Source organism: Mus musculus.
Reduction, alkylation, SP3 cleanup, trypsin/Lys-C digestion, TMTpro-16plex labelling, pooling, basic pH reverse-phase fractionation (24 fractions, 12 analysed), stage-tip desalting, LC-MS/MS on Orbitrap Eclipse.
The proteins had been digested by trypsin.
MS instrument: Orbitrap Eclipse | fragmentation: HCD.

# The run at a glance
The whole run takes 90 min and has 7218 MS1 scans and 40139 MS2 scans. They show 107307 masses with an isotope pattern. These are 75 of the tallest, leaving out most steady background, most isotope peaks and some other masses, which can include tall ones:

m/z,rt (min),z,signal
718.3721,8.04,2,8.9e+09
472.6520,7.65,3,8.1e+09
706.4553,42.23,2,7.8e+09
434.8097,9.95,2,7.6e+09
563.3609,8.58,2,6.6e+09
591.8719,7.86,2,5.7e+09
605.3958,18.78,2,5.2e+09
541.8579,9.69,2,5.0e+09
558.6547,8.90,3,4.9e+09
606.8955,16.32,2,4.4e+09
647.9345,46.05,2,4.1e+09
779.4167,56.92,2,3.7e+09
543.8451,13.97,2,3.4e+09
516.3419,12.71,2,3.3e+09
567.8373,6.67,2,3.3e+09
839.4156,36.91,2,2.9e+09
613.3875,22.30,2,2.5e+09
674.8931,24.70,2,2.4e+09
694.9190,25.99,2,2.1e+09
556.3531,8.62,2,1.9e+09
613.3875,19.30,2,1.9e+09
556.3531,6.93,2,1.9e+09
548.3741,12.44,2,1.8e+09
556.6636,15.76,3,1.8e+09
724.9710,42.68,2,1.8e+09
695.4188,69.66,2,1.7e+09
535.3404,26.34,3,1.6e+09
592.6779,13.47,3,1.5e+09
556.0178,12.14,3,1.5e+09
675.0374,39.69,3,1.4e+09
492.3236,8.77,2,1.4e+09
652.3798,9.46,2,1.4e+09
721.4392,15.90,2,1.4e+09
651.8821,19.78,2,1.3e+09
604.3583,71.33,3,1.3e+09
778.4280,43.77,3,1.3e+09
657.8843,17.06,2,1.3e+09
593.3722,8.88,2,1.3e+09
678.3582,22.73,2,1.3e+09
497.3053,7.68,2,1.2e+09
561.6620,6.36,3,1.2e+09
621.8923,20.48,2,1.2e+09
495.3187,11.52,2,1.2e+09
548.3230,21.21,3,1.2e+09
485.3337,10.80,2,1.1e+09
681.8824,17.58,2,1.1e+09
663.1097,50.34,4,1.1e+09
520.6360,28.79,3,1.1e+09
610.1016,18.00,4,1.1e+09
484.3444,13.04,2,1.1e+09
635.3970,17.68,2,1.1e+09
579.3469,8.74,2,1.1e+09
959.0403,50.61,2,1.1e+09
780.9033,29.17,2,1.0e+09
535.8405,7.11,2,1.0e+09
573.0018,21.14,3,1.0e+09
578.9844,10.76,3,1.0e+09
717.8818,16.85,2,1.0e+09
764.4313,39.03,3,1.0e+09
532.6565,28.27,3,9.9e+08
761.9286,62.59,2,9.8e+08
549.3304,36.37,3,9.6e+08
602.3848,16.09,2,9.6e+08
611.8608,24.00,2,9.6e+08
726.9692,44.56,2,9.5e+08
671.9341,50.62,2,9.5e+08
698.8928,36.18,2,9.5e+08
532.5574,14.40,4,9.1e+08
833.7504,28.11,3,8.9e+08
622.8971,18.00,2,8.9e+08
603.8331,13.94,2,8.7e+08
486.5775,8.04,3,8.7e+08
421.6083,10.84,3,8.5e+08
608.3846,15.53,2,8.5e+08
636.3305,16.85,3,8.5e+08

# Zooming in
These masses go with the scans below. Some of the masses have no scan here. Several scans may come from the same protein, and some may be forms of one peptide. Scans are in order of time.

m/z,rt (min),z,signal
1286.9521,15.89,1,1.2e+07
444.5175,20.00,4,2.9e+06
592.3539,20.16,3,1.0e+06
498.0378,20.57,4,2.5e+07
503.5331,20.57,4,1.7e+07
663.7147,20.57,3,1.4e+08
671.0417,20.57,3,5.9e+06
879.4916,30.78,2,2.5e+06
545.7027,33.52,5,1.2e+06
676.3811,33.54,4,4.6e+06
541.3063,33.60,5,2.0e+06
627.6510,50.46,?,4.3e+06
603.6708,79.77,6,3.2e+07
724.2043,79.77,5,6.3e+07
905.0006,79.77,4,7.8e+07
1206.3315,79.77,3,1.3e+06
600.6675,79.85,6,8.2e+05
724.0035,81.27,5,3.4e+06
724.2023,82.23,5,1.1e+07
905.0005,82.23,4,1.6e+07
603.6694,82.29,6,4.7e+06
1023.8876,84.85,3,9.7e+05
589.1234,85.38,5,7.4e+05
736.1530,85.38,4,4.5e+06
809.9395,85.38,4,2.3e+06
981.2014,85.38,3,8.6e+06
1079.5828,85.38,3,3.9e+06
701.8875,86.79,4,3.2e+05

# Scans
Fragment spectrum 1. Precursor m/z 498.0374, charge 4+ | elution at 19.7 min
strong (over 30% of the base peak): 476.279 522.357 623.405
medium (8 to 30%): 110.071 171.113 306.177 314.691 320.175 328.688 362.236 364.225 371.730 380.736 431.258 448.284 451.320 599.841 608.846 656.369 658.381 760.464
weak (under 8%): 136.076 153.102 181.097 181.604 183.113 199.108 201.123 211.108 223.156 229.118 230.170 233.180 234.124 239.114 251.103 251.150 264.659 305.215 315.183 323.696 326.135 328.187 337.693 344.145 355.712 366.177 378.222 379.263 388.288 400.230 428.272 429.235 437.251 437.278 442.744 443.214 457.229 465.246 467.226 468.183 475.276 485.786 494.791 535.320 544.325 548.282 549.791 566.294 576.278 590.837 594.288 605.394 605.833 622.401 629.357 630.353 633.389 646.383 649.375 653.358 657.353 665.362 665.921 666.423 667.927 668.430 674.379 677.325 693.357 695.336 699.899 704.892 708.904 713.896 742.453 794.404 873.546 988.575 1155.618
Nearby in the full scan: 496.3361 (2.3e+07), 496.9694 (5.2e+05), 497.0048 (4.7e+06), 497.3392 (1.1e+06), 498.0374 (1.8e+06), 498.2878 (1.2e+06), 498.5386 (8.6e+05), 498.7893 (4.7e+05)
Candidate peptides:
  (tmtpro)-GNPTVEVDLHTAK(tmtpro) 99%
From: Beta-enolase (Eno3, P21550)
Ions assigned: 451.320 is y1; 522.357 is y2; 623.405 is y3; 760.464 is y4; 380.736 is y4^2; 873.546 is y5; 437.278 is y5^2; 988.575 is y6; 494.791 is y6^2; 544.325 is y7^2; 608.846 is y8^2; 658.381 is y9^2; 708.904 is y10^2; 362.236 is b1; 476.279 is b2; 674.379 is b4; 605.394 is y3-H2O; 742.453 is y4-H2O; 371.730 is y4-H2O^2; 428.272 is y5-H2O^2; 485.786 is y6-H2O^2; 535.320 is y7-H2O^2; 599.841 is y8-H2O^2; 649.375 is y9-H2O^2; 699.899 is y10-H2O^2; 656.369 is b4-H2O; 657.353 is b4-NH3; 448.284 is a2; 646.383 is a4; 171.113 is internal PT-CO; 181.097 is internal PT-H2O; 183.113 is internal TV-H2O; 199.108 is internal PT; 201.123 is internal TV; 211.108 is internal VE-H2O; 223.156 is internal LH-CO; 229.118 is internal VE; 239.114 is internal HT; 251.150 is internal LH; 326.135 is internal EVD-H2O; 328.187 is internal VEV; 344.145 is internal EVD; 366.177 is internal DLH; 429.235 is internal TVEV; 443.214 is internal VEVD; 457.229 is internal EVDL; 465.246 is internal VDLH; 467.226 is internal DLHT; 110.071 is H immonium; 305.215 is intact tag

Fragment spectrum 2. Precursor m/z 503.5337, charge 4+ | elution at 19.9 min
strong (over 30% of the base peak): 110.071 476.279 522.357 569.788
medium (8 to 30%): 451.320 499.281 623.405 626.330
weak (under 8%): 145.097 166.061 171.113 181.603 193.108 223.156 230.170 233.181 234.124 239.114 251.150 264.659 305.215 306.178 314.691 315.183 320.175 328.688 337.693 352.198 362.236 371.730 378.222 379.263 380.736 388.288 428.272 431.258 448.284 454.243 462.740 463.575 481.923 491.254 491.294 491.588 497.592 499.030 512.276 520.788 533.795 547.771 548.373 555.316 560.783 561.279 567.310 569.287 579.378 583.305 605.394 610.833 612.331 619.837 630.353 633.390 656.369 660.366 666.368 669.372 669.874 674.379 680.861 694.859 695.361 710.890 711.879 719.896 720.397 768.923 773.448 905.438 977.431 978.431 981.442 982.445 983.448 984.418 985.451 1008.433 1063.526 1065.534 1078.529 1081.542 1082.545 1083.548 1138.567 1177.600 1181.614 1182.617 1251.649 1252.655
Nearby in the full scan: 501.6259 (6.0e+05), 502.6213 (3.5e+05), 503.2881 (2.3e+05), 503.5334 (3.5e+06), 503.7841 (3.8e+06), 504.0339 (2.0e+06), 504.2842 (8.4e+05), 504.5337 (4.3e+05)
Compared with scan 1, this peptide measures about 21.99 Da heavier. The peaks in common include that scan's b1, b2, b4, y1, y2, y3 and y4^2. Shifted by that mass, divided by the ion's charge: that scan's y8^2 to 619.837, y9^2 to 669.372, y10^2 to 719.896.
Candidate peptides:
  (tmtpro)-GNPTVEVDLHTAK(tmtpro) with a sodium ion in place of a proton (+21.982 Da); the site is not settled 90%
From: Beta-enolase (Eno3, P21550)
Ions assigned: 451.320 is y1; 522.357 is y2; 623.405 is y3; 380.736 is y4^2; 619.837 is y8^2; 669.372 is y9^2; 719.896 is y10^2; 362.236 is b1; 476.279 is b2; 674.379 is b4; 773.448 is b5; 1138.567 is b8; 1251.649 is b9; 694.859 is b10^2; 605.394 is y3-H2O; 371.730 is y4-H2O^2; 428.272 is y5-H2O^2; 610.833 is y8-H2O^2; 660.366 is y9-H2O^2; 710.890 is y10-H2O^2; 555.316 is b3-H2O; 656.369 is b4-H2O; 448.284 is a2; 499.030 is precursor-H2O^4; 499.281 is precursor-NH3^4; 223.156 is internal LH-CO; 239.114 is internal HT; 251.150 is internal LH; 352.198 is internal LHT; 110.071 is H immonium; 305.215 is intact tag; 669.874 is y9^2 13C; 695.361 is b10^2 13C; 720.397 is y10^2 13C; 1252.655 is b9 13C

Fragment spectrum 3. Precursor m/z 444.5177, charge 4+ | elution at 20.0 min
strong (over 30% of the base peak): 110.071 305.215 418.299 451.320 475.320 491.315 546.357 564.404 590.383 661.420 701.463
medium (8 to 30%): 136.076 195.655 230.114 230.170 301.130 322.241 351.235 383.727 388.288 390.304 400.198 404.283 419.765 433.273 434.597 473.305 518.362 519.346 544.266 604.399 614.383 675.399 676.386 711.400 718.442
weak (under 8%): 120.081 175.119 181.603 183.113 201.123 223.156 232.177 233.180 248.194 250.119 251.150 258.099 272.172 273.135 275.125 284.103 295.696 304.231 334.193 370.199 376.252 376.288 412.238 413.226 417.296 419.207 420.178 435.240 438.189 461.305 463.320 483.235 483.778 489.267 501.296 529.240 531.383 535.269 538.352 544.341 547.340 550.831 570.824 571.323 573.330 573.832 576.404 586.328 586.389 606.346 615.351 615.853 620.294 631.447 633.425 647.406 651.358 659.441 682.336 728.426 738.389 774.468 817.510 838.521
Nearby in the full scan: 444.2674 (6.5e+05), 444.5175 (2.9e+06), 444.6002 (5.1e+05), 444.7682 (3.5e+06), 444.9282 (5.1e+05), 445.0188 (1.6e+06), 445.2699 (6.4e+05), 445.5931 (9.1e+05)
Candidate peptides:
  (tmtpro)-IGAEVYHHLK(tmtpro) 99%
From: Beta-enolase (Eno3, P21550)
Ions assigned: 451.320 is y1; 564.404 is y2; 701.463 is y3; 351.235 is y3^2; 838.521 is y4; 419.765 is y4^2; 501.296 is y5^2; 550.831 is y6^2; 615.351 is y7^2; 418.299 is b1; 475.320 is b2; 546.357 is b3; 675.399 is b4; 774.468 is b5; 606.346 is y7-H2O^2; 390.304 is a1; 518.362 is a3; 647.406 is a4; 223.156 is internal HL-CO; 251.150 is internal HL; 273.135 is internal YH-CO; 275.125 is internal HH; 301.130 is internal YH; 400.198 is internal VYH; 438.189 is internal YHH; 529.240 is internal EVYH; 110.071 is H immonium; 136.076 is Y immonium; 305.215 is intact tag; 615.853 is y7^2 13C

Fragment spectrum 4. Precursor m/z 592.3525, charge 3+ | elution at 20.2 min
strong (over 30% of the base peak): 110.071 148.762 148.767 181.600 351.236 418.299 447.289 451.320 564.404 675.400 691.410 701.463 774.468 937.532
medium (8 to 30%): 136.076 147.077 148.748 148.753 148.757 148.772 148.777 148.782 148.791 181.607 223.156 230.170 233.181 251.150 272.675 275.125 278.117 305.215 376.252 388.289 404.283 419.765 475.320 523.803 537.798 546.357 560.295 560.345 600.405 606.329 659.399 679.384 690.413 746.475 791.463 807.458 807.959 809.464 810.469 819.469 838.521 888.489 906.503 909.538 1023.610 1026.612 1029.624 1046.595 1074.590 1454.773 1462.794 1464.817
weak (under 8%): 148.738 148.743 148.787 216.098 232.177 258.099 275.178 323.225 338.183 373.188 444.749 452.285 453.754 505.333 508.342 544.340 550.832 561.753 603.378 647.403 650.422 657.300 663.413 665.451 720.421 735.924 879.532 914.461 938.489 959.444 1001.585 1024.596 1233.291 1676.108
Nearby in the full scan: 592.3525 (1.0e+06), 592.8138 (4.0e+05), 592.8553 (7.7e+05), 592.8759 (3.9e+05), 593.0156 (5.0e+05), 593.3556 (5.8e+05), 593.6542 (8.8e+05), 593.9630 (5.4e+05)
The same neutral mass as scan 3, in a different charge state and at about the same time. Recurring here: that scan's b5, y1, y2, y3, y3^2, y4, y4^2 and y6^2.
Candidate peptides:
  (tmtpro)-IGAEVYHHLK(tmtpro) 99%
From: Beta-enolase (Eno3, P21550)
Ions assigned: 451.320 is y1; 564.404 is y2; 701.463 is y3; 351.236 is y3^2; 838.521 is y4; 419.765 is y4^2; 1001.585 is y5; 550.832 is y6^2; 679.384 is y9^2; 418.299 is b1; 475.320 is b2; 546.357 is b3; 675.400 is b4; 774.468 is b5; 937.532 is b6; 1074.590 is b7; 537.798 is b7^2; 606.329 is b8^2; 647.403 is a4; 746.475 is a5; 909.538 is a6; 1046.595 is a7; 223.156 is internal HL-CO; 251.150 is internal HL; 275.125 is internal HH; 110.071 is H immonium; 136.076 is Y immonium; 305.215 is intact tag

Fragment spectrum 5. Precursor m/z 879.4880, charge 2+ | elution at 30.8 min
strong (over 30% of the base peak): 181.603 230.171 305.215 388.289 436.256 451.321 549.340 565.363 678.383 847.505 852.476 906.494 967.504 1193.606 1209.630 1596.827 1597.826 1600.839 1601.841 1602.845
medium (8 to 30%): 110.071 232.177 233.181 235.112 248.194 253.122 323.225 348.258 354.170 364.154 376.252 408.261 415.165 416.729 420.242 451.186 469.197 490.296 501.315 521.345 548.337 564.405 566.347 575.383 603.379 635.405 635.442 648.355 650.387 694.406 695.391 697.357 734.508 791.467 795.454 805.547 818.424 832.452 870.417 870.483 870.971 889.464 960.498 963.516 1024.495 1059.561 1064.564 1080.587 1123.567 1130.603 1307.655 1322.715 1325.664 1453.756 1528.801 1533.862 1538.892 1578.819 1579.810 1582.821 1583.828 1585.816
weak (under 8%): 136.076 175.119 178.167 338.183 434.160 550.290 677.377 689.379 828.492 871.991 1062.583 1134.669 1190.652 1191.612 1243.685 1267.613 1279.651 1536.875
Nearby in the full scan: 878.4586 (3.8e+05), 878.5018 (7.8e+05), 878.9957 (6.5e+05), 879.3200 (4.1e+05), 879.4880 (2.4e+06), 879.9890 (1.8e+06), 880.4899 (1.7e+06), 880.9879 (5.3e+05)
Candidate peptides:
  (tmtpro)-MIELDGTENK(tmtpro) 50%
  (tmtpro)-MLELDGTENK(tmtpro) 50%
From: Beta-enolase (Eno3, P21550) (or a close relative)
Ions assigned for the leading candidate: 451.321 is y1; 565.363 is y2; 694.406 is y3; 795.454 is y4; 852.476 is y5; 967.504 is y6; 1080.587 is y7; 1209.630 is y8; 1322.715 is y9; 436.256 is b1; 549.340 is b2; 678.383 is b3; 791.467 is b4; 906.494 is b5; 963.516 is b6; 1064.564 is b7; 1193.606 is b8; 1307.655 is b9; 548.337 is y2-NH3; 677.377 is y3-NH3; 1062.583 is y7-H2O; 1191.612 is y8-H2O; 408.261 is a1; 521.345 is a2; 650.387 is a3; 1279.651 is a9; 870.483 is precursor-H2O^2; 870.971 is precursor-NH3^2; 305.215 is intact tag

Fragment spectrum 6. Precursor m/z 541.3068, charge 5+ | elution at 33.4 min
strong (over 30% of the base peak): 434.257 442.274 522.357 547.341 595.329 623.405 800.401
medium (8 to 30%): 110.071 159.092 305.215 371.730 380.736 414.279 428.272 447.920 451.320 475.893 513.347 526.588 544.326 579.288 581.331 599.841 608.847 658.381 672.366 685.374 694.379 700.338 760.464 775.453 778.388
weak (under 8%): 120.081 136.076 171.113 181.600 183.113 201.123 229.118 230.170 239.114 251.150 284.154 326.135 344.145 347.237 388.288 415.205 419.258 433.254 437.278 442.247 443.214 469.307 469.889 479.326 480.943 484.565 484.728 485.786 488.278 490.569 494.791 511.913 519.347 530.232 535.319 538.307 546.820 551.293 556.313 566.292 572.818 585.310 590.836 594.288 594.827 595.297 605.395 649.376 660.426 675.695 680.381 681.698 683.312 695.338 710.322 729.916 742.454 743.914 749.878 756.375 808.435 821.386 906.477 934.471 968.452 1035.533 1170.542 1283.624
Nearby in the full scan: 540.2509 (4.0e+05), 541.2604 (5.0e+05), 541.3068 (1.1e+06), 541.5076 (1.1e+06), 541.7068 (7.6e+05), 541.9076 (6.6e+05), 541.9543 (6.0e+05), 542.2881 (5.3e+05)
Against scan 1, the neutral mass is about 713.38 Da heavier. Recurring here: that scan's y3, y4, y4^2, y5^2, y6^2, y7^2, y8^2 and y9^2.
Candidate peptides:
  (tmtpro)-EILDSRGNPTVEVDLHTAK(tmtpro) 99%
From: Beta-enolase (Eno3, P21550)
Ions assigned: 451.320 is y1; 522.357 is y2; 623.405 is y3; 760.464 is y4; 380.736 is y4^2; 437.278 is y5^2; 494.791 is y6^2; 544.326 is y7^2; 608.847 is y8^2; 658.381 is y9^2; 681.698 is y16^3; 434.257 is b1; 547.341 is b2; 660.426 is b3; 775.453 is b4; 538.307 is b7^2; 595.329 is b8^2; 694.379 is b10^2; 743.914 is b11^2; 808.435 is b12^2; 605.395 is y3-H2O; 742.454 is y4-H2O; 371.730 is y4-H2O^2; 428.272 is y5-H2O^2; 485.786 is y6-H2O^2; 535.319 is y7-H2O^2; 599.841 is y8-H2O^2; 649.376 is y9-H2O^2; 685.374 is b10-H2O^2; 906.477 is b14-H2O^2; 519.347 is a2; 183.113 is internal TV-H2O; 201.123 is internal TV; 229.118 is internal LD; 239.114 is internal HT; 251.150 is internal LH; 326.135 is internal EVD-H2O; 344.145 is internal EVD; 415.205 is internal SRGN; 443.214 is internal VEVD; 110.071 is H immonium; 305.215 is intact tag

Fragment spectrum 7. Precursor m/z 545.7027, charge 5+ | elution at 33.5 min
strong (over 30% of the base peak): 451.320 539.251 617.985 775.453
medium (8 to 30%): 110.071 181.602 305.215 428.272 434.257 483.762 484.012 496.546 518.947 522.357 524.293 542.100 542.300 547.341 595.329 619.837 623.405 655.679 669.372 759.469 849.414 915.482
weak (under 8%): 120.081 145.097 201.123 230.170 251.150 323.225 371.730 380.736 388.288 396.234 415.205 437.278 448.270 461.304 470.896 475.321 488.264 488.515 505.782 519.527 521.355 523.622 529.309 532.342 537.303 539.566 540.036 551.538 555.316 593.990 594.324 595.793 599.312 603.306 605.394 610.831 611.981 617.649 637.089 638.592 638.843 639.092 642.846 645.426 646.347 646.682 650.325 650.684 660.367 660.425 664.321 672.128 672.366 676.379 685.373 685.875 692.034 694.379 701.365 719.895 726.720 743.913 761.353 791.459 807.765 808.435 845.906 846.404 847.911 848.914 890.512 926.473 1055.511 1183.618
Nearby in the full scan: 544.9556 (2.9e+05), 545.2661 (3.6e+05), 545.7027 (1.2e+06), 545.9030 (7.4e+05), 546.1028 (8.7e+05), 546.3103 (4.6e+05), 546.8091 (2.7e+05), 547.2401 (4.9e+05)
Against scan 6, this peptide measures about 21.98 Da heavier. The peaks in common include that scan's b10^2, b11^2, b12^2, y1, y2, y3, y4^2 and y5^2. Shifted by that mass, divided by the ion's charge: scan 6's y6^2 to 505.782, y7^2 to 555.316, y8^2 to 619.837, y9^2 to 669.372.
Candidate peptides:
  (tmtpro)-EILDSRGNPTVEVDLHTAK(tmtpro), carrying a sodium ion in place of a proton (+21.982 Da) at an undetermined site 90%
From: Beta-enolase (Eno3, P21550)
Ions assigned: 451.320 is y1; 522.357 is y2; 623.405 is y3; 380.736 is y4^2; 437.278 is y5^2; 505.782 is y6^2; 555.316 is y7^2; 619.837 is y8^2; 669.372 is y9^2; 719.895 is y10^2; 650.684 is y15^3; 726.720 is y17^3; 434.257 is b1; 547.341 is b2; 660.425 is b3; 775.453 is b4; 595.329 is b8^2; 694.379 is b10^2; 743.913 is b11^2; 808.435 is b12^2; 926.473 is b14^2; 701.365 is b16^3; 605.394 is y3-H2O; 371.730 is y4-H2O^2; 428.272 is y5-H2O^2; 610.831 is y8-H2O^2; 660.367 is y9-H2O^2; 685.373 is b10-H2O^2; 542.100 is precursor-H2O^5; 542.300 is precursor-NH3^5; 201.123 is internal TV; 251.150 is internal LH; 415.205 is internal SRGN; 110.071 is H immonium; 305.215 is intact tag; 685.875 is b10-H2O^2 13C

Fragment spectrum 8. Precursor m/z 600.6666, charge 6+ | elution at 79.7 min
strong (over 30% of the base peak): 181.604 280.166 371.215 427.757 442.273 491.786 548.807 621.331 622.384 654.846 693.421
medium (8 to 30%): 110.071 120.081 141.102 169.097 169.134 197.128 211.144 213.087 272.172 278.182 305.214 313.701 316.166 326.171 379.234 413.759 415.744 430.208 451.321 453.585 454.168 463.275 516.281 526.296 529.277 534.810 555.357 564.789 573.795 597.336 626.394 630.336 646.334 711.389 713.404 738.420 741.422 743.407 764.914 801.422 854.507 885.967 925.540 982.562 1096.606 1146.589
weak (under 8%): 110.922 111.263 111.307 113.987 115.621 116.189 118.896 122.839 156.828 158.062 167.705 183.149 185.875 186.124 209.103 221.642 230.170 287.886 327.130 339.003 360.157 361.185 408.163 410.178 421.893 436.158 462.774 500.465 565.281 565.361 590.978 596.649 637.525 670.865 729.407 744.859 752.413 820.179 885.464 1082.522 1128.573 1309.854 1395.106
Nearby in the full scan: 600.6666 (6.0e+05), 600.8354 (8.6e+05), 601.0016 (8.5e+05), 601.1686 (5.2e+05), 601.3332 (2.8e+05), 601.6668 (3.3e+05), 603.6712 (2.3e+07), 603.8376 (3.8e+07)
Candidate peptides:
  (tmtpro)-HIADLAGNPDLVLPVPAFNVIN(-nh3)GGSHAGNK(tmtpro) 75%
From: Beta-enolase (Eno3, P21550), if the peptide is right
Ions assigned: 451.321 is y1; 565.361 is y2; 622.384 is y3; 693.421 is y4; 415.744 is y5^2; 516.281 is y8^2; 1128.573 is y9; 564.789 is y9^2; 621.331 is y10^2; 670.865 is y11^2; 801.422 is y13^2; 885.464 is y15^2; 442.273 is b1; 221.642 is b1^2; 555.357 is b2; 278.182 is b2^2; 626.394 is b3; 313.701 is b3^2; 741.422 is b4; 371.215 is b4^2; 854.507 is b5; 427.757 is b5^2; 925.540 is b6; 463.275 is b6^2; 982.562 is b7; 491.786 is b7^2; 1096.606 is b8; 548.807 is b8^2; 597.336 is b9^2; 654.846 is b10^2; 711.389 is b11^2; 646.334 is b10-NH3^2; 752.413 is b12-NH3^2; 141.102 is internal PA-CO; 169.097 is internal PA; 169.134 is internal PV-CO; 183.149 is internal LP-CO; 197.128 is internal PV; 209.103 is internal HA; 211.144 is internal LP; 213.087 is internal PD; 316.166 is internal PAF; 326.171 is internal PDL; 327.130 is internal NPD; 361.185 is internal FNV; 430.208 is internal PAFN; 529.277 is internal PAFNV; 110.071 is H immonium; 120.081 is F immonium; 305.214 is intact tag; 885.967 is y15^2 13C

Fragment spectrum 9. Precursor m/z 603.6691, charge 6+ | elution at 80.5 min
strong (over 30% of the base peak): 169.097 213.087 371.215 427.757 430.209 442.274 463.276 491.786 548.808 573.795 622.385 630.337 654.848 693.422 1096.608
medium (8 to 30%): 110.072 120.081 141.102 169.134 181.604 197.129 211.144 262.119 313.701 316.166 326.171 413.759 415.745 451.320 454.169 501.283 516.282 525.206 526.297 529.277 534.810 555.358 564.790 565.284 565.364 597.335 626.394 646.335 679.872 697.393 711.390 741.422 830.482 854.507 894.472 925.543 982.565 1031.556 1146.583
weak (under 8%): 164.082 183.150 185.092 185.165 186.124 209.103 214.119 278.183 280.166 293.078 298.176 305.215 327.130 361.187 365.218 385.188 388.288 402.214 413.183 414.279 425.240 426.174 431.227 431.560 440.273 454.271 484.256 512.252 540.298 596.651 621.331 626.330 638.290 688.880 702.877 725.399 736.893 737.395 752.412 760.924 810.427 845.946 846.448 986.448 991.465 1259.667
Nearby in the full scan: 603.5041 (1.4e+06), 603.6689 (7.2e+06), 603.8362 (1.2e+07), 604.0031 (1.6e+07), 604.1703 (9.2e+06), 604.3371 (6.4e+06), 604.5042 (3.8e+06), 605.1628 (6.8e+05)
Candidate peptides:
  (tmtpro)-HIADLAGNPDLVLPVPAFNVIN(deam)GGSHAGNK(tmtpro) 99%
From: Beta-enolase (Eno3, P21550)
Ions assigned: 451.320 is y1; 565.364 is y2; 622.385 is y3; 693.422 is y4; 830.482 is y5; 415.745 is y5^2; 1031.556 is y8; 516.282 is y8^2; 1146.583 is y9; 573.795 is y9^2; 1259.667 is y10; 630.337 is y10^2; 679.872 is y11^2; 736.893 is y12^2; 810.427 is y13^2; 845.946 is y14^2; 894.472 is y15^2; 596.651 is y15^3; 442.274 is b1; 555.358 is b2; 278.183 is b2^2; 626.394 is b3; 313.701 is b3^2; 741.422 is b4; 371.215 is b4^2; 854.507 is b5; 427.757 is b5^2; 925.543 is b6; 463.276 is b6^2; 982.565 is b7; 491.786 is b7^2; 1096.608 is b8; 548.808 is b8^2; 597.335 is b9^2; 654.848 is b10^2; 711.390 is b11^2; 760.924 is b12^2; 564.790 is y9-H2O^2; 565.284 is y9-NH3^2; 621.331 is y10-H2O^2; 454.271 is b6-H2O^2; 540.298 is b8-NH3^2; 646.335 is b10-NH3^2; 702.877 is b11-NH3^2; 752.412 is b12-NH3^2; 414.279 is a1; 141.102 is internal PA-CO; 169.097 is internal PA; 169.134 is internal PV-CO; 183.150 is internal LP-CO; 185.092 is internal PD-CO; 186.124 is internal NV-CO; 197.129 is internal PV; 209.103 is internal HA; 211.144 is internal LP; 213.087 is internal PD; 214.119 is internal NV; 262.119 is internal FN; 316.166 is internal PAF; 326.171 is internal PDL; 327.130 is internal NPD; 361.187 is internal FNV; 365.218 is internal PVPA; 425.240 is internal PDLV; 430.209 is internal PAFN; 529.277 is internal PAFNV; 626.330 is internal PVPAFN; 110.072 is H immonium; 120.081 is F immonium; 305.215 is intact tag; 737.395 is y12^2 13C; 846.448 is y14^2 13C

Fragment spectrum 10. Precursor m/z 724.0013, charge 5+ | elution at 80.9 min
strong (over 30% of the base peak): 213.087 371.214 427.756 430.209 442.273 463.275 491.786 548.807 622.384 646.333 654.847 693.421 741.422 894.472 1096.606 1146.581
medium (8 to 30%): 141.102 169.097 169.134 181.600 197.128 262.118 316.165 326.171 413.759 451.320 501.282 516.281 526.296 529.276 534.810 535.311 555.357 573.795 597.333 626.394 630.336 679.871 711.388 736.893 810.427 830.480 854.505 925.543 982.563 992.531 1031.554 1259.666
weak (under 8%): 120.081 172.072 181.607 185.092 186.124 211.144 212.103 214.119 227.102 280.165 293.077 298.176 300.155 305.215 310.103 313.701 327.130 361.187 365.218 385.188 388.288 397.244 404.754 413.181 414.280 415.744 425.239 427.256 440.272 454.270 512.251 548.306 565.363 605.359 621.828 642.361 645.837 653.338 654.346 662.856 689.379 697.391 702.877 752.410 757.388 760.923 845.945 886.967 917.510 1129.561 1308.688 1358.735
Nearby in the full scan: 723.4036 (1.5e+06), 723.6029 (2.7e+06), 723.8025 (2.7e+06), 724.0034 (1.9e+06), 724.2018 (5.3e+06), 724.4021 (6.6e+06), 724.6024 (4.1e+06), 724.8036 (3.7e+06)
Relative to scan 9, this peptide measures about 1.00 Da lighter. Recurring here: scan 9's y1, y2, y3, y4, y5, y5^2, y8 and y8^2.
Candidate peptides:
  (tmtpro)-HIADLAGNPDLVLPVPAFNVINGGSHAGNK(tmtpro) 99%
From: Beta-enolase (Eno3, P21550)
Ions assigned: 451.320 is y1; 565.363 is y2; 622.384 is y3; 693.421 is y4; 830.480 is y5; 415.744 is y5^2; 917.510 is y6; 1031.554 is y8; 516.281 is y8^2; 442.273 is b1; 555.357 is b2; 626.394 is b3; 313.701 is b3^2; 741.422 is b4; 371.214 is b4^2; 854.505 is b5; 427.756 is b5^2; 925.543 is b6; 463.275 is b6^2; 982.563 is b7; 491.786 is b7^2; 1096.606 is b8; 548.807 is b8^2; 597.333 is b9^2; 1308.688 is b10; 654.847 is b10^2; 711.388 is b11^2; 760.923 is b12^2; 605.359 is y3-NH3; 454.270 is b6-H2O^2; 645.837 is b10-H2O^2; 646.333 is b10-NH3^2; 702.877 is b11-NH3^2; 752.410 is b12-NH3^2; 414.280 is a1; 141.102 is internal PA-CO; 169.097 is internal PA; 169.134 is internal PV-CO; 172.072 is internal GN; 185.092 is internal PD-CO; 186.124 is internal NV-CO; 197.128 is internal PV; 211.144 is internal LP; 212.103 is internal NP; 213.087 is internal PD; 214.119 is internal NV; 262.118 is internal FN; 300.155 is internal IAD; 316.165 is internal PAF; 326.171 is internal PDL; 327.130 is internal NPD; 361.187 is internal FNV; 365.218 is internal PVPA; 425.239 is internal PDLV; 430.209 is internal PAFN; 529.276 is internal PAFNV; 642.361 is internal PAFNVI; 120.081 is F immonium; 305.215 is intact tag

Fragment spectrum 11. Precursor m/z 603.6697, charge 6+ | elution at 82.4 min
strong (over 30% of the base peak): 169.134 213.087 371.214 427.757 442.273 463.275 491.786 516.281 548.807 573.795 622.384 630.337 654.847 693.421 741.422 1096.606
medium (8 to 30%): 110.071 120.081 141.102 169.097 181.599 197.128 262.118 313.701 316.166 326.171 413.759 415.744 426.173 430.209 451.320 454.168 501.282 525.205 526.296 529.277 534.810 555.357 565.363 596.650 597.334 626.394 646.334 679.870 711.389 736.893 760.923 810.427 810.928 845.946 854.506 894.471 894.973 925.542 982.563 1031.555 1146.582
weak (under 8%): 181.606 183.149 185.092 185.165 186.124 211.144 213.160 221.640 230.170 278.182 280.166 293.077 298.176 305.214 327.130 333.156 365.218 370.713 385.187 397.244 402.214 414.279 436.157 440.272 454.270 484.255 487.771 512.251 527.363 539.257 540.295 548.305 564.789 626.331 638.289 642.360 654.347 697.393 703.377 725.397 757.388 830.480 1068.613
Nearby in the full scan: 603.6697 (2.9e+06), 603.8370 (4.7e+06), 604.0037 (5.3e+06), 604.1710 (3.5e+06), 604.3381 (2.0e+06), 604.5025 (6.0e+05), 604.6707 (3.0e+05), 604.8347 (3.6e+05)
Same precursor as scan 9, but 2 min later. The peaks in common include scan 9's y9^2, y10^2, y11^2, y12^2, y13^2, y14^2, y15^2 and y15^3.
Candidate peptides:
  (tmtpro)-HIADLAGNPDLVLPVPAFNVIN(deam)GGSHAGNK(tmtpro) 99%
From: Beta-enolase (Eno3, P21550)
Ions assigned: 451.320 is y1; 565.363 is y2; 622.384 is y3; 693.421 is y4; 830.480 is y5; 415.744 is y5^2; 487.771 is y7^2; 1031.555 is y8; 516.281 is y8^2; 1146.582 is y9; 573.795 is y9^2; 630.337 is y10^2; 679.870 is y11^2; 736.893 is y12^2; 810.427 is y13^2; 845.946 is y14^2; 894.471 is y15^2; 596.650 is y15^3; 442.273 is b1; 221.640 is b1^2; 555.357 is b2; 278.182 is b2^2; 626.394 is b3; 313.701 is b3^2; 741.422 is b4; 371.214 is b4^2; 854.506 is b5; 427.757 is b5^2; 925.542 is b6; 463.275 is b6^2; 982.563 is b7; 491.786 is b7^2; 1096.606 is b8; 548.807 is b8^2; 597.334 is b9^2; 654.847 is b10^2; 711.389 is b11^2; 760.923 is b12^2; 564.789 is y9-H2O^2; 454.270 is b6-H2O^2; 540.295 is b8-NH3^2; 646.334 is b10-NH3^2; 414.279 is a1; 527.363 is a2; 1068.613 is a8; 141.102 is internal PA-CO; 169.097 is internal PA; 169.134 is internal PV-CO; 183.149 is internal LP-CO; 185.092 is internal PD-CO; 185.165 is internal LV-CO; 197.128 is internal PV; 211.144 is internal LP; 213.087 is internal PD; 213.160 is internal LV; 262.118 is internal FN; 316.166 is internal PAF; 326.171 is internal PDL; 327.130 is internal NPD; 333.156 is internal AFN; 365.218 is internal PVPA; 430.209 is internal PAFN; 529.277 is internal PAFNV; 626.331 is internal PVPAFN; 642.360 is internal PAFNVI; 110.071 is H immonium; 120.081 is F immonium; 305.214 is intact tag; 810.928 is y13^2 13C; 894.973 is y15^2 13C

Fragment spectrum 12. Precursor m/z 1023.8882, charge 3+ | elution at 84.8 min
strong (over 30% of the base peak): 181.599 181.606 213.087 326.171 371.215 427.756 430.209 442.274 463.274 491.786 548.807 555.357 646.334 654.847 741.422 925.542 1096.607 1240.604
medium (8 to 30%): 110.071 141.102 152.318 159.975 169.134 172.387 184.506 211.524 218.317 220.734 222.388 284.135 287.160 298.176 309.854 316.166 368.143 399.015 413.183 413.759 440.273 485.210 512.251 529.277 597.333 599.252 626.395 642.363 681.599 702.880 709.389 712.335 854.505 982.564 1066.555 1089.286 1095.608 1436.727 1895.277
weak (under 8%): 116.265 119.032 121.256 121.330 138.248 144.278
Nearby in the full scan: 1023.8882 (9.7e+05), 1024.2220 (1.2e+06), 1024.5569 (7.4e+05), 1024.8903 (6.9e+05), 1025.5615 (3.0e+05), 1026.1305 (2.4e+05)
Against scan 10, the neutral mass is about 546.33 Da lighter. Recurring here: that scan's b6, b6^2, b7, b7^2, b8, b8^2, b9^2 and b10^2.
Candidate peptides:
  (tmtpro)-HIADLAGNPDLVLPVPAFNVINGGSHAG 99%
From: Beta-enolase (Eno3, P21550)
Ions assigned: 284.135 is y3; 485.210 is y6; 599.252 is y7; 712.335 is y8; 1240.604 is y13; 1436.727 is y15; 442.274 is b1; 555.357 is b2; 626.395 is b3; 741.422 is b4; 371.215 is b4^2; 854.505 is b5; 427.756 is b5^2; 925.542 is b6; 463.274 is b6^2; 982.564 is b7; 491.786 is b7^2; 1096.607 is b8; 548.807 is b8^2; 597.333 is b9^2; 654.847 is b10^2; 646.334 is b10-NH3^2; 702.880 is b11-NH3^2; 213.087 is internal PD; 316.166 is internal PAF; 326.171 is internal PDL; 430.209 is internal PAFN; 529.277 is internal PAFNV; 642.363 is internal PAFNVI; 110.071 is H immonium

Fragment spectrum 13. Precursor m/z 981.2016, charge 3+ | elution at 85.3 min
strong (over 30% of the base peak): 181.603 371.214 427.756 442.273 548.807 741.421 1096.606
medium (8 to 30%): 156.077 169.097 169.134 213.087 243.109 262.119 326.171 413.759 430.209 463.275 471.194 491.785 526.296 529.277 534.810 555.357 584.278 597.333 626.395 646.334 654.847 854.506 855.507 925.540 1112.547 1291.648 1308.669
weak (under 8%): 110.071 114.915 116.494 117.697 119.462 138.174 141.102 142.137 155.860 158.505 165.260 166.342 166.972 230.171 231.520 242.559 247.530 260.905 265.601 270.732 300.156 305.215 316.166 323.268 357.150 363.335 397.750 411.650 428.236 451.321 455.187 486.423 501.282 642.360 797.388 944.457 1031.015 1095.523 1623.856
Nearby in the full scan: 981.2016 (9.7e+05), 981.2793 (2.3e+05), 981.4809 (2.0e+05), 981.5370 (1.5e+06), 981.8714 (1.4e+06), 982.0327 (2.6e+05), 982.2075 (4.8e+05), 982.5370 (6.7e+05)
Against scan 12, this peptide measures about 128.06 Da lighter. Shared peaks include that scan's b5^2, b6, b6^2, b7^2, b8, b8^2, b9^2 and b10^2. Shifted by that mass: scan 12's y3 to 156.077 (y1 here), y6 to 357.150 (y4 here), y7 to 471.194 (y5 here), y8 to 584.278 (y6 here), y13 to 1112.547 (y11 here).
Candidate peptides:
  (tmtpro)-HIADLAGNPDLVLPVPAFNVINGGSH 99%
From: Beta-enolase (Eno3, P21550)
Ions assigned: 156.077 is y1; 243.109 is y2; 357.150 is y4; 471.194 is y5; 584.278 is y6; 797.388 is y8; 944.457 is y9; 1112.547 is y11; 442.273 is b1; 555.357 is b2; 626.395 is b3; 741.421 is b4; 371.214 is b4^2; 854.506 is b5; 427.756 is b5^2; 925.540 is b6; 463.275 is b6^2; 491.785 is b7^2; 1096.606 is b8; 548.807 is b8^2; 597.333 is b9^2; 654.847 is b10^2; 1095.523 is y11-NH3; 1291.648 is b10-NH3; 646.334 is b10-NH3^2; 141.102 is internal PA-CO; 169.097 is internal PA; 213.087 is internal PD; 262.119 is internal FN; 300.156 is internal IAD; 316.166 is internal PAF; 326.171 is internal PDL; 430.209 is internal PAFN; 529.277 is internal PAFNV; 642.360 is internal PAFNVI; 110.071 is H immonium; 305.215 is intact tag

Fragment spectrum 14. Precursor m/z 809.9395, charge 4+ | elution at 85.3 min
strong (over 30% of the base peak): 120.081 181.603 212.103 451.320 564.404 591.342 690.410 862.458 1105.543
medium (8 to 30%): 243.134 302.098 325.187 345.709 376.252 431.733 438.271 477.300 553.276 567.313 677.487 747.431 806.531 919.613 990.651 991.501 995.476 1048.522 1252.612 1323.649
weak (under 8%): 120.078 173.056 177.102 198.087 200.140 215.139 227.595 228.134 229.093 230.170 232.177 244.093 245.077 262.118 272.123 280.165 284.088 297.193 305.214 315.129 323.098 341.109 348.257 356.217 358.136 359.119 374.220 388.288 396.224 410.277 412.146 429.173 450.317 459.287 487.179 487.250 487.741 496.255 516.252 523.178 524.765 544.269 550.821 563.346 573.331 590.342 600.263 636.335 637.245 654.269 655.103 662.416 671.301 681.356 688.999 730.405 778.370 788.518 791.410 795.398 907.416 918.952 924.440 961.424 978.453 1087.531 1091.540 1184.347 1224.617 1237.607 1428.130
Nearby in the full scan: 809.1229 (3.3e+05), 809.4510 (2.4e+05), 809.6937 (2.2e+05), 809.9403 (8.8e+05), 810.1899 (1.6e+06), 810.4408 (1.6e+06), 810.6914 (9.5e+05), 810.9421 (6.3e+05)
Candidate peptides:
  (tmtpro)-ATNVGDEGGFAPNILENNEALELLK(tmtpro) 99%
From: Beta-enolase (Eno3, P21550)
Ions assigned: 451.320 is y1; 564.404 is y2; 677.487 is y3; 806.531 is y4; 919.613 is y5; 990.651 is y6; 376.252 is b1; 477.300 is b2; 591.342 is b3; 690.410 is b4; 747.431 is b5; 862.458 is b6; 991.501 is b7; 1048.522 is b8; 1105.543 is b9; 1252.612 is b10; 1323.649 is b11; 788.518 is y4-H2O; 459.287 is b2-H2O; 573.331 is b3-H2O; 730.405 is b5-NH3; 1087.531 is b9-H2O; 348.257 is a1; 563.346 is a3; 662.416 is a4; 1224.617 is a10; 173.056 is internal GD; 200.140 is internal NI-CO; 212.103 is internal PN; 215.139 is internal LE-CO; 228.134 is internal NI; 229.093 is internal NN; 243.134 is internal LE; 244.093 is internal EN; 245.077 is internal DE; 262.118 is internal GGF; 272.123 is internal VGD; 284.088 is internal GDE-H2O; 302.098 is internal GDE; 315.129 is internal NEA; 325.187 is internal PNI; 356.217 is internal ILE; 358.136 is internal ENN; 359.119 is internal GDEG; 396.224 is internal APNI; 429.173 is internal NNEA; 438.271 is internal PNIL; 487.179 is internal ENNE; 567.313 is internal PNILE; 681.356 is internal PNILEN; 120.081 is F immonium; 305.214 is intact tag

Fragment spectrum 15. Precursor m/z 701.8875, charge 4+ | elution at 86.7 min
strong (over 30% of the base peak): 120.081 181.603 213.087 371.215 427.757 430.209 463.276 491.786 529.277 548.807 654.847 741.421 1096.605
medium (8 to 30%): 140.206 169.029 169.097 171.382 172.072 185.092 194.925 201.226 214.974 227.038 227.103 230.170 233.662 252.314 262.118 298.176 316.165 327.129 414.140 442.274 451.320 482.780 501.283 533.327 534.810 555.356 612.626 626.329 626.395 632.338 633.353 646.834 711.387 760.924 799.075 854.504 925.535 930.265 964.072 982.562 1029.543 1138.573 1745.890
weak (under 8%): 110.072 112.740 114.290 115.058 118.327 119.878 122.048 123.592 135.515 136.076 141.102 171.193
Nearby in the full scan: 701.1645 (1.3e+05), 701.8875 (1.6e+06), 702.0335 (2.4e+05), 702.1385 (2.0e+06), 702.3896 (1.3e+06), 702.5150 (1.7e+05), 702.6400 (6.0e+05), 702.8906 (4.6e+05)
Against scan 13, the neutral mass is about 137.06 Da lighter. Shared peaks include scan 13's b5, b5^2, b6, b6^2, b7^2, b8, b8^2 and b10^2.
Candidate peptides:
  (tmtpro)-HIADLAGNPDLVLPVPAFNVINGGS 90%
From: Beta-enolase (Eno3, P21550)
Ions assigned: 442.274 is b1; 555.356 is b2; 626.395 is b3; 741.421 is b4; 371.215 is b4^2; 854.504 is b5; 427.757 is b5^2; 925.535 is b6; 463.276 is b6^2; 982.562 is b7; 491.786 is b7^2; 1096.605 is b8; 548.807 is b8^2; 654.847 is b10^2; 711.387 is b11^2; 760.924 is b12^2; 482.780 is b7-H2O^2; 141.102 is internal PA-CO; 169.097 is internal PA; 172.072 is internal GN; 185.092 is internal PD-CO; 213.087 is internal PD; 262.118 is internal FN; 316.165 is internal PAF; 327.129 is internal NPD; 430.209 is internal PAFN; 529.277 is internal PAFNV; 626.329 is internal PVPAFN; 110.072 is H immonium; 120.081 is F immonium

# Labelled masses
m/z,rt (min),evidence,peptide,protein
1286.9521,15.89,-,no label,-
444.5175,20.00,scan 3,(tmtpro)-IGAEVYHHLK(tmtpro),Eno3
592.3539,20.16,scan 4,(tmtpro)-IGAEVYHHLK(tmtpro),Eno3
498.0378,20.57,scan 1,(tmtpro)-GNPTVEVDLHTAK(tmtpro),Eno3
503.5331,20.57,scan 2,"(tmtpro)-GNPTVEVDLHTAK(tmtpro) and a sodium ion in place of a proton (+21.982 Da), position not fixed by the fragments",Eno3
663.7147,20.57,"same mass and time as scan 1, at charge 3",(tmtpro)-GNPTVEVDLHTAK(tmtpro),Eno3
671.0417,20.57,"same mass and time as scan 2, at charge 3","(tmtpro)-GNPTVEVDLHTAK(tmtpro), carrying a sodium ion in place of a proton (+21.982 Da) at an undetermined site",Eno3
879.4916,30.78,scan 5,(tmtpro)-MIELDGTENK(tmtpro) (I or L uncertain),Eno3 (or a close relative)
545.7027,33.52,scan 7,(tmtpro)-EILDSRGNPTVEVDLHTAK(tmtpro) with a sodium ion in place of a proton (+21.982 Da) (unlocalised),Eno3
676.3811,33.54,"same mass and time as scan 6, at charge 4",(tmtpro)-EILDSRGNPTVEVDLHTAK(tmtpro),Eno3
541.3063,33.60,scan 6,(tmtpro)-EILDSRGNPTVEVDLHTAK(tmtpro),Eno3
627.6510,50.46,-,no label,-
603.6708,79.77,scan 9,(tmtpro)-HIADLAGNPDLVLPVPAFNVIN(deam)GGSHAGNK(tmtpro),Eno3
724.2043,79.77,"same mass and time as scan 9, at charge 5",(tmtpro)-HIADLAGNPDLVLPVPAFNVIN(deam)GGSHAGNK(tmtpro),Eno3
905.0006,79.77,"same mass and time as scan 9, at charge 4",(tmtpro)-HIADLAGNPDLVLPVPAFNVIN(deam)GGSHAGNK(tmtpro),Eno3
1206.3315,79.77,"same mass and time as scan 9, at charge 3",(tmtpro)-HIADLAGNPDLVLPVPAFNVIN(deam)GGSHAGNK(tmtpro),Eno3
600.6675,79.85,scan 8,(tmtpro)-HIADLAGNPDLVLPVPAFNVIN(-nh3)GGSHAGNK(tmtpro) (uncertain),"Eno3, if the peptide is right"
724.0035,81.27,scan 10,(tmtpro)-HIADLAGNPDLVLPVPAFNVINGGSHAGNK(tmtpro),Eno3
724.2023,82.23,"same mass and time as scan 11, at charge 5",(tmtpro)-HIADLAGNPDLVLPVPAFNVIN(deam)GGSHAGNK(tmtpro),Eno3
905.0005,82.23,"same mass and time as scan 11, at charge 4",(tmtpro)-HIADLAGNPDLVLPVPAFNVIN(deam)GGSHAGNK(tmtpro),Eno3
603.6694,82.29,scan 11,(tmtpro)-HIADLAGNPDLVLPVPAFNVIN(deam)GGSHAGNK(tmtpro),Eno3
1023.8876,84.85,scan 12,(tmtpro)-HIADLAGNPDLVLPVPAFNVINGGSHAG,Eno3
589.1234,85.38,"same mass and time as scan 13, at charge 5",(tmtpro)-HIADLAGNPDLVLPVPAFNVINGGSH,Eno3
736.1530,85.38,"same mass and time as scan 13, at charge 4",(tmtpro)-HIADLAGNPDLVLPVPAFNVINGGSH,Eno3
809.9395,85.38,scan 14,(tmtpro)-ATNVGDEGGFAPNILENNEALELLK(tmtpro),Eno3
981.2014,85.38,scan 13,(tmtpro)-HIADLAGNPDLVLPVPAFNVINGGSH,Eno3
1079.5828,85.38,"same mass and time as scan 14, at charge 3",(tmtpro)-ATNVGDEGGFAPNILENNEALELLK(tmtpro),Eno3
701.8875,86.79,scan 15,(tmtpro)-HIADLAGNPDLVLPVPAFNVINGGS,Eno3

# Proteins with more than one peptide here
- Scans 1, 2, 3, 4, 5, 6, 7, 9, 10, 11, 12, 13, 14 and 15: 9 peptides of Beta-enolase (Eno3, P21550). These scans cover residues 10-28, 94-103, 133-162, 184-193 and 204-228 of its 434 residues. 1 of the peptides could also come from a close relative. Scan 8 may belong here too.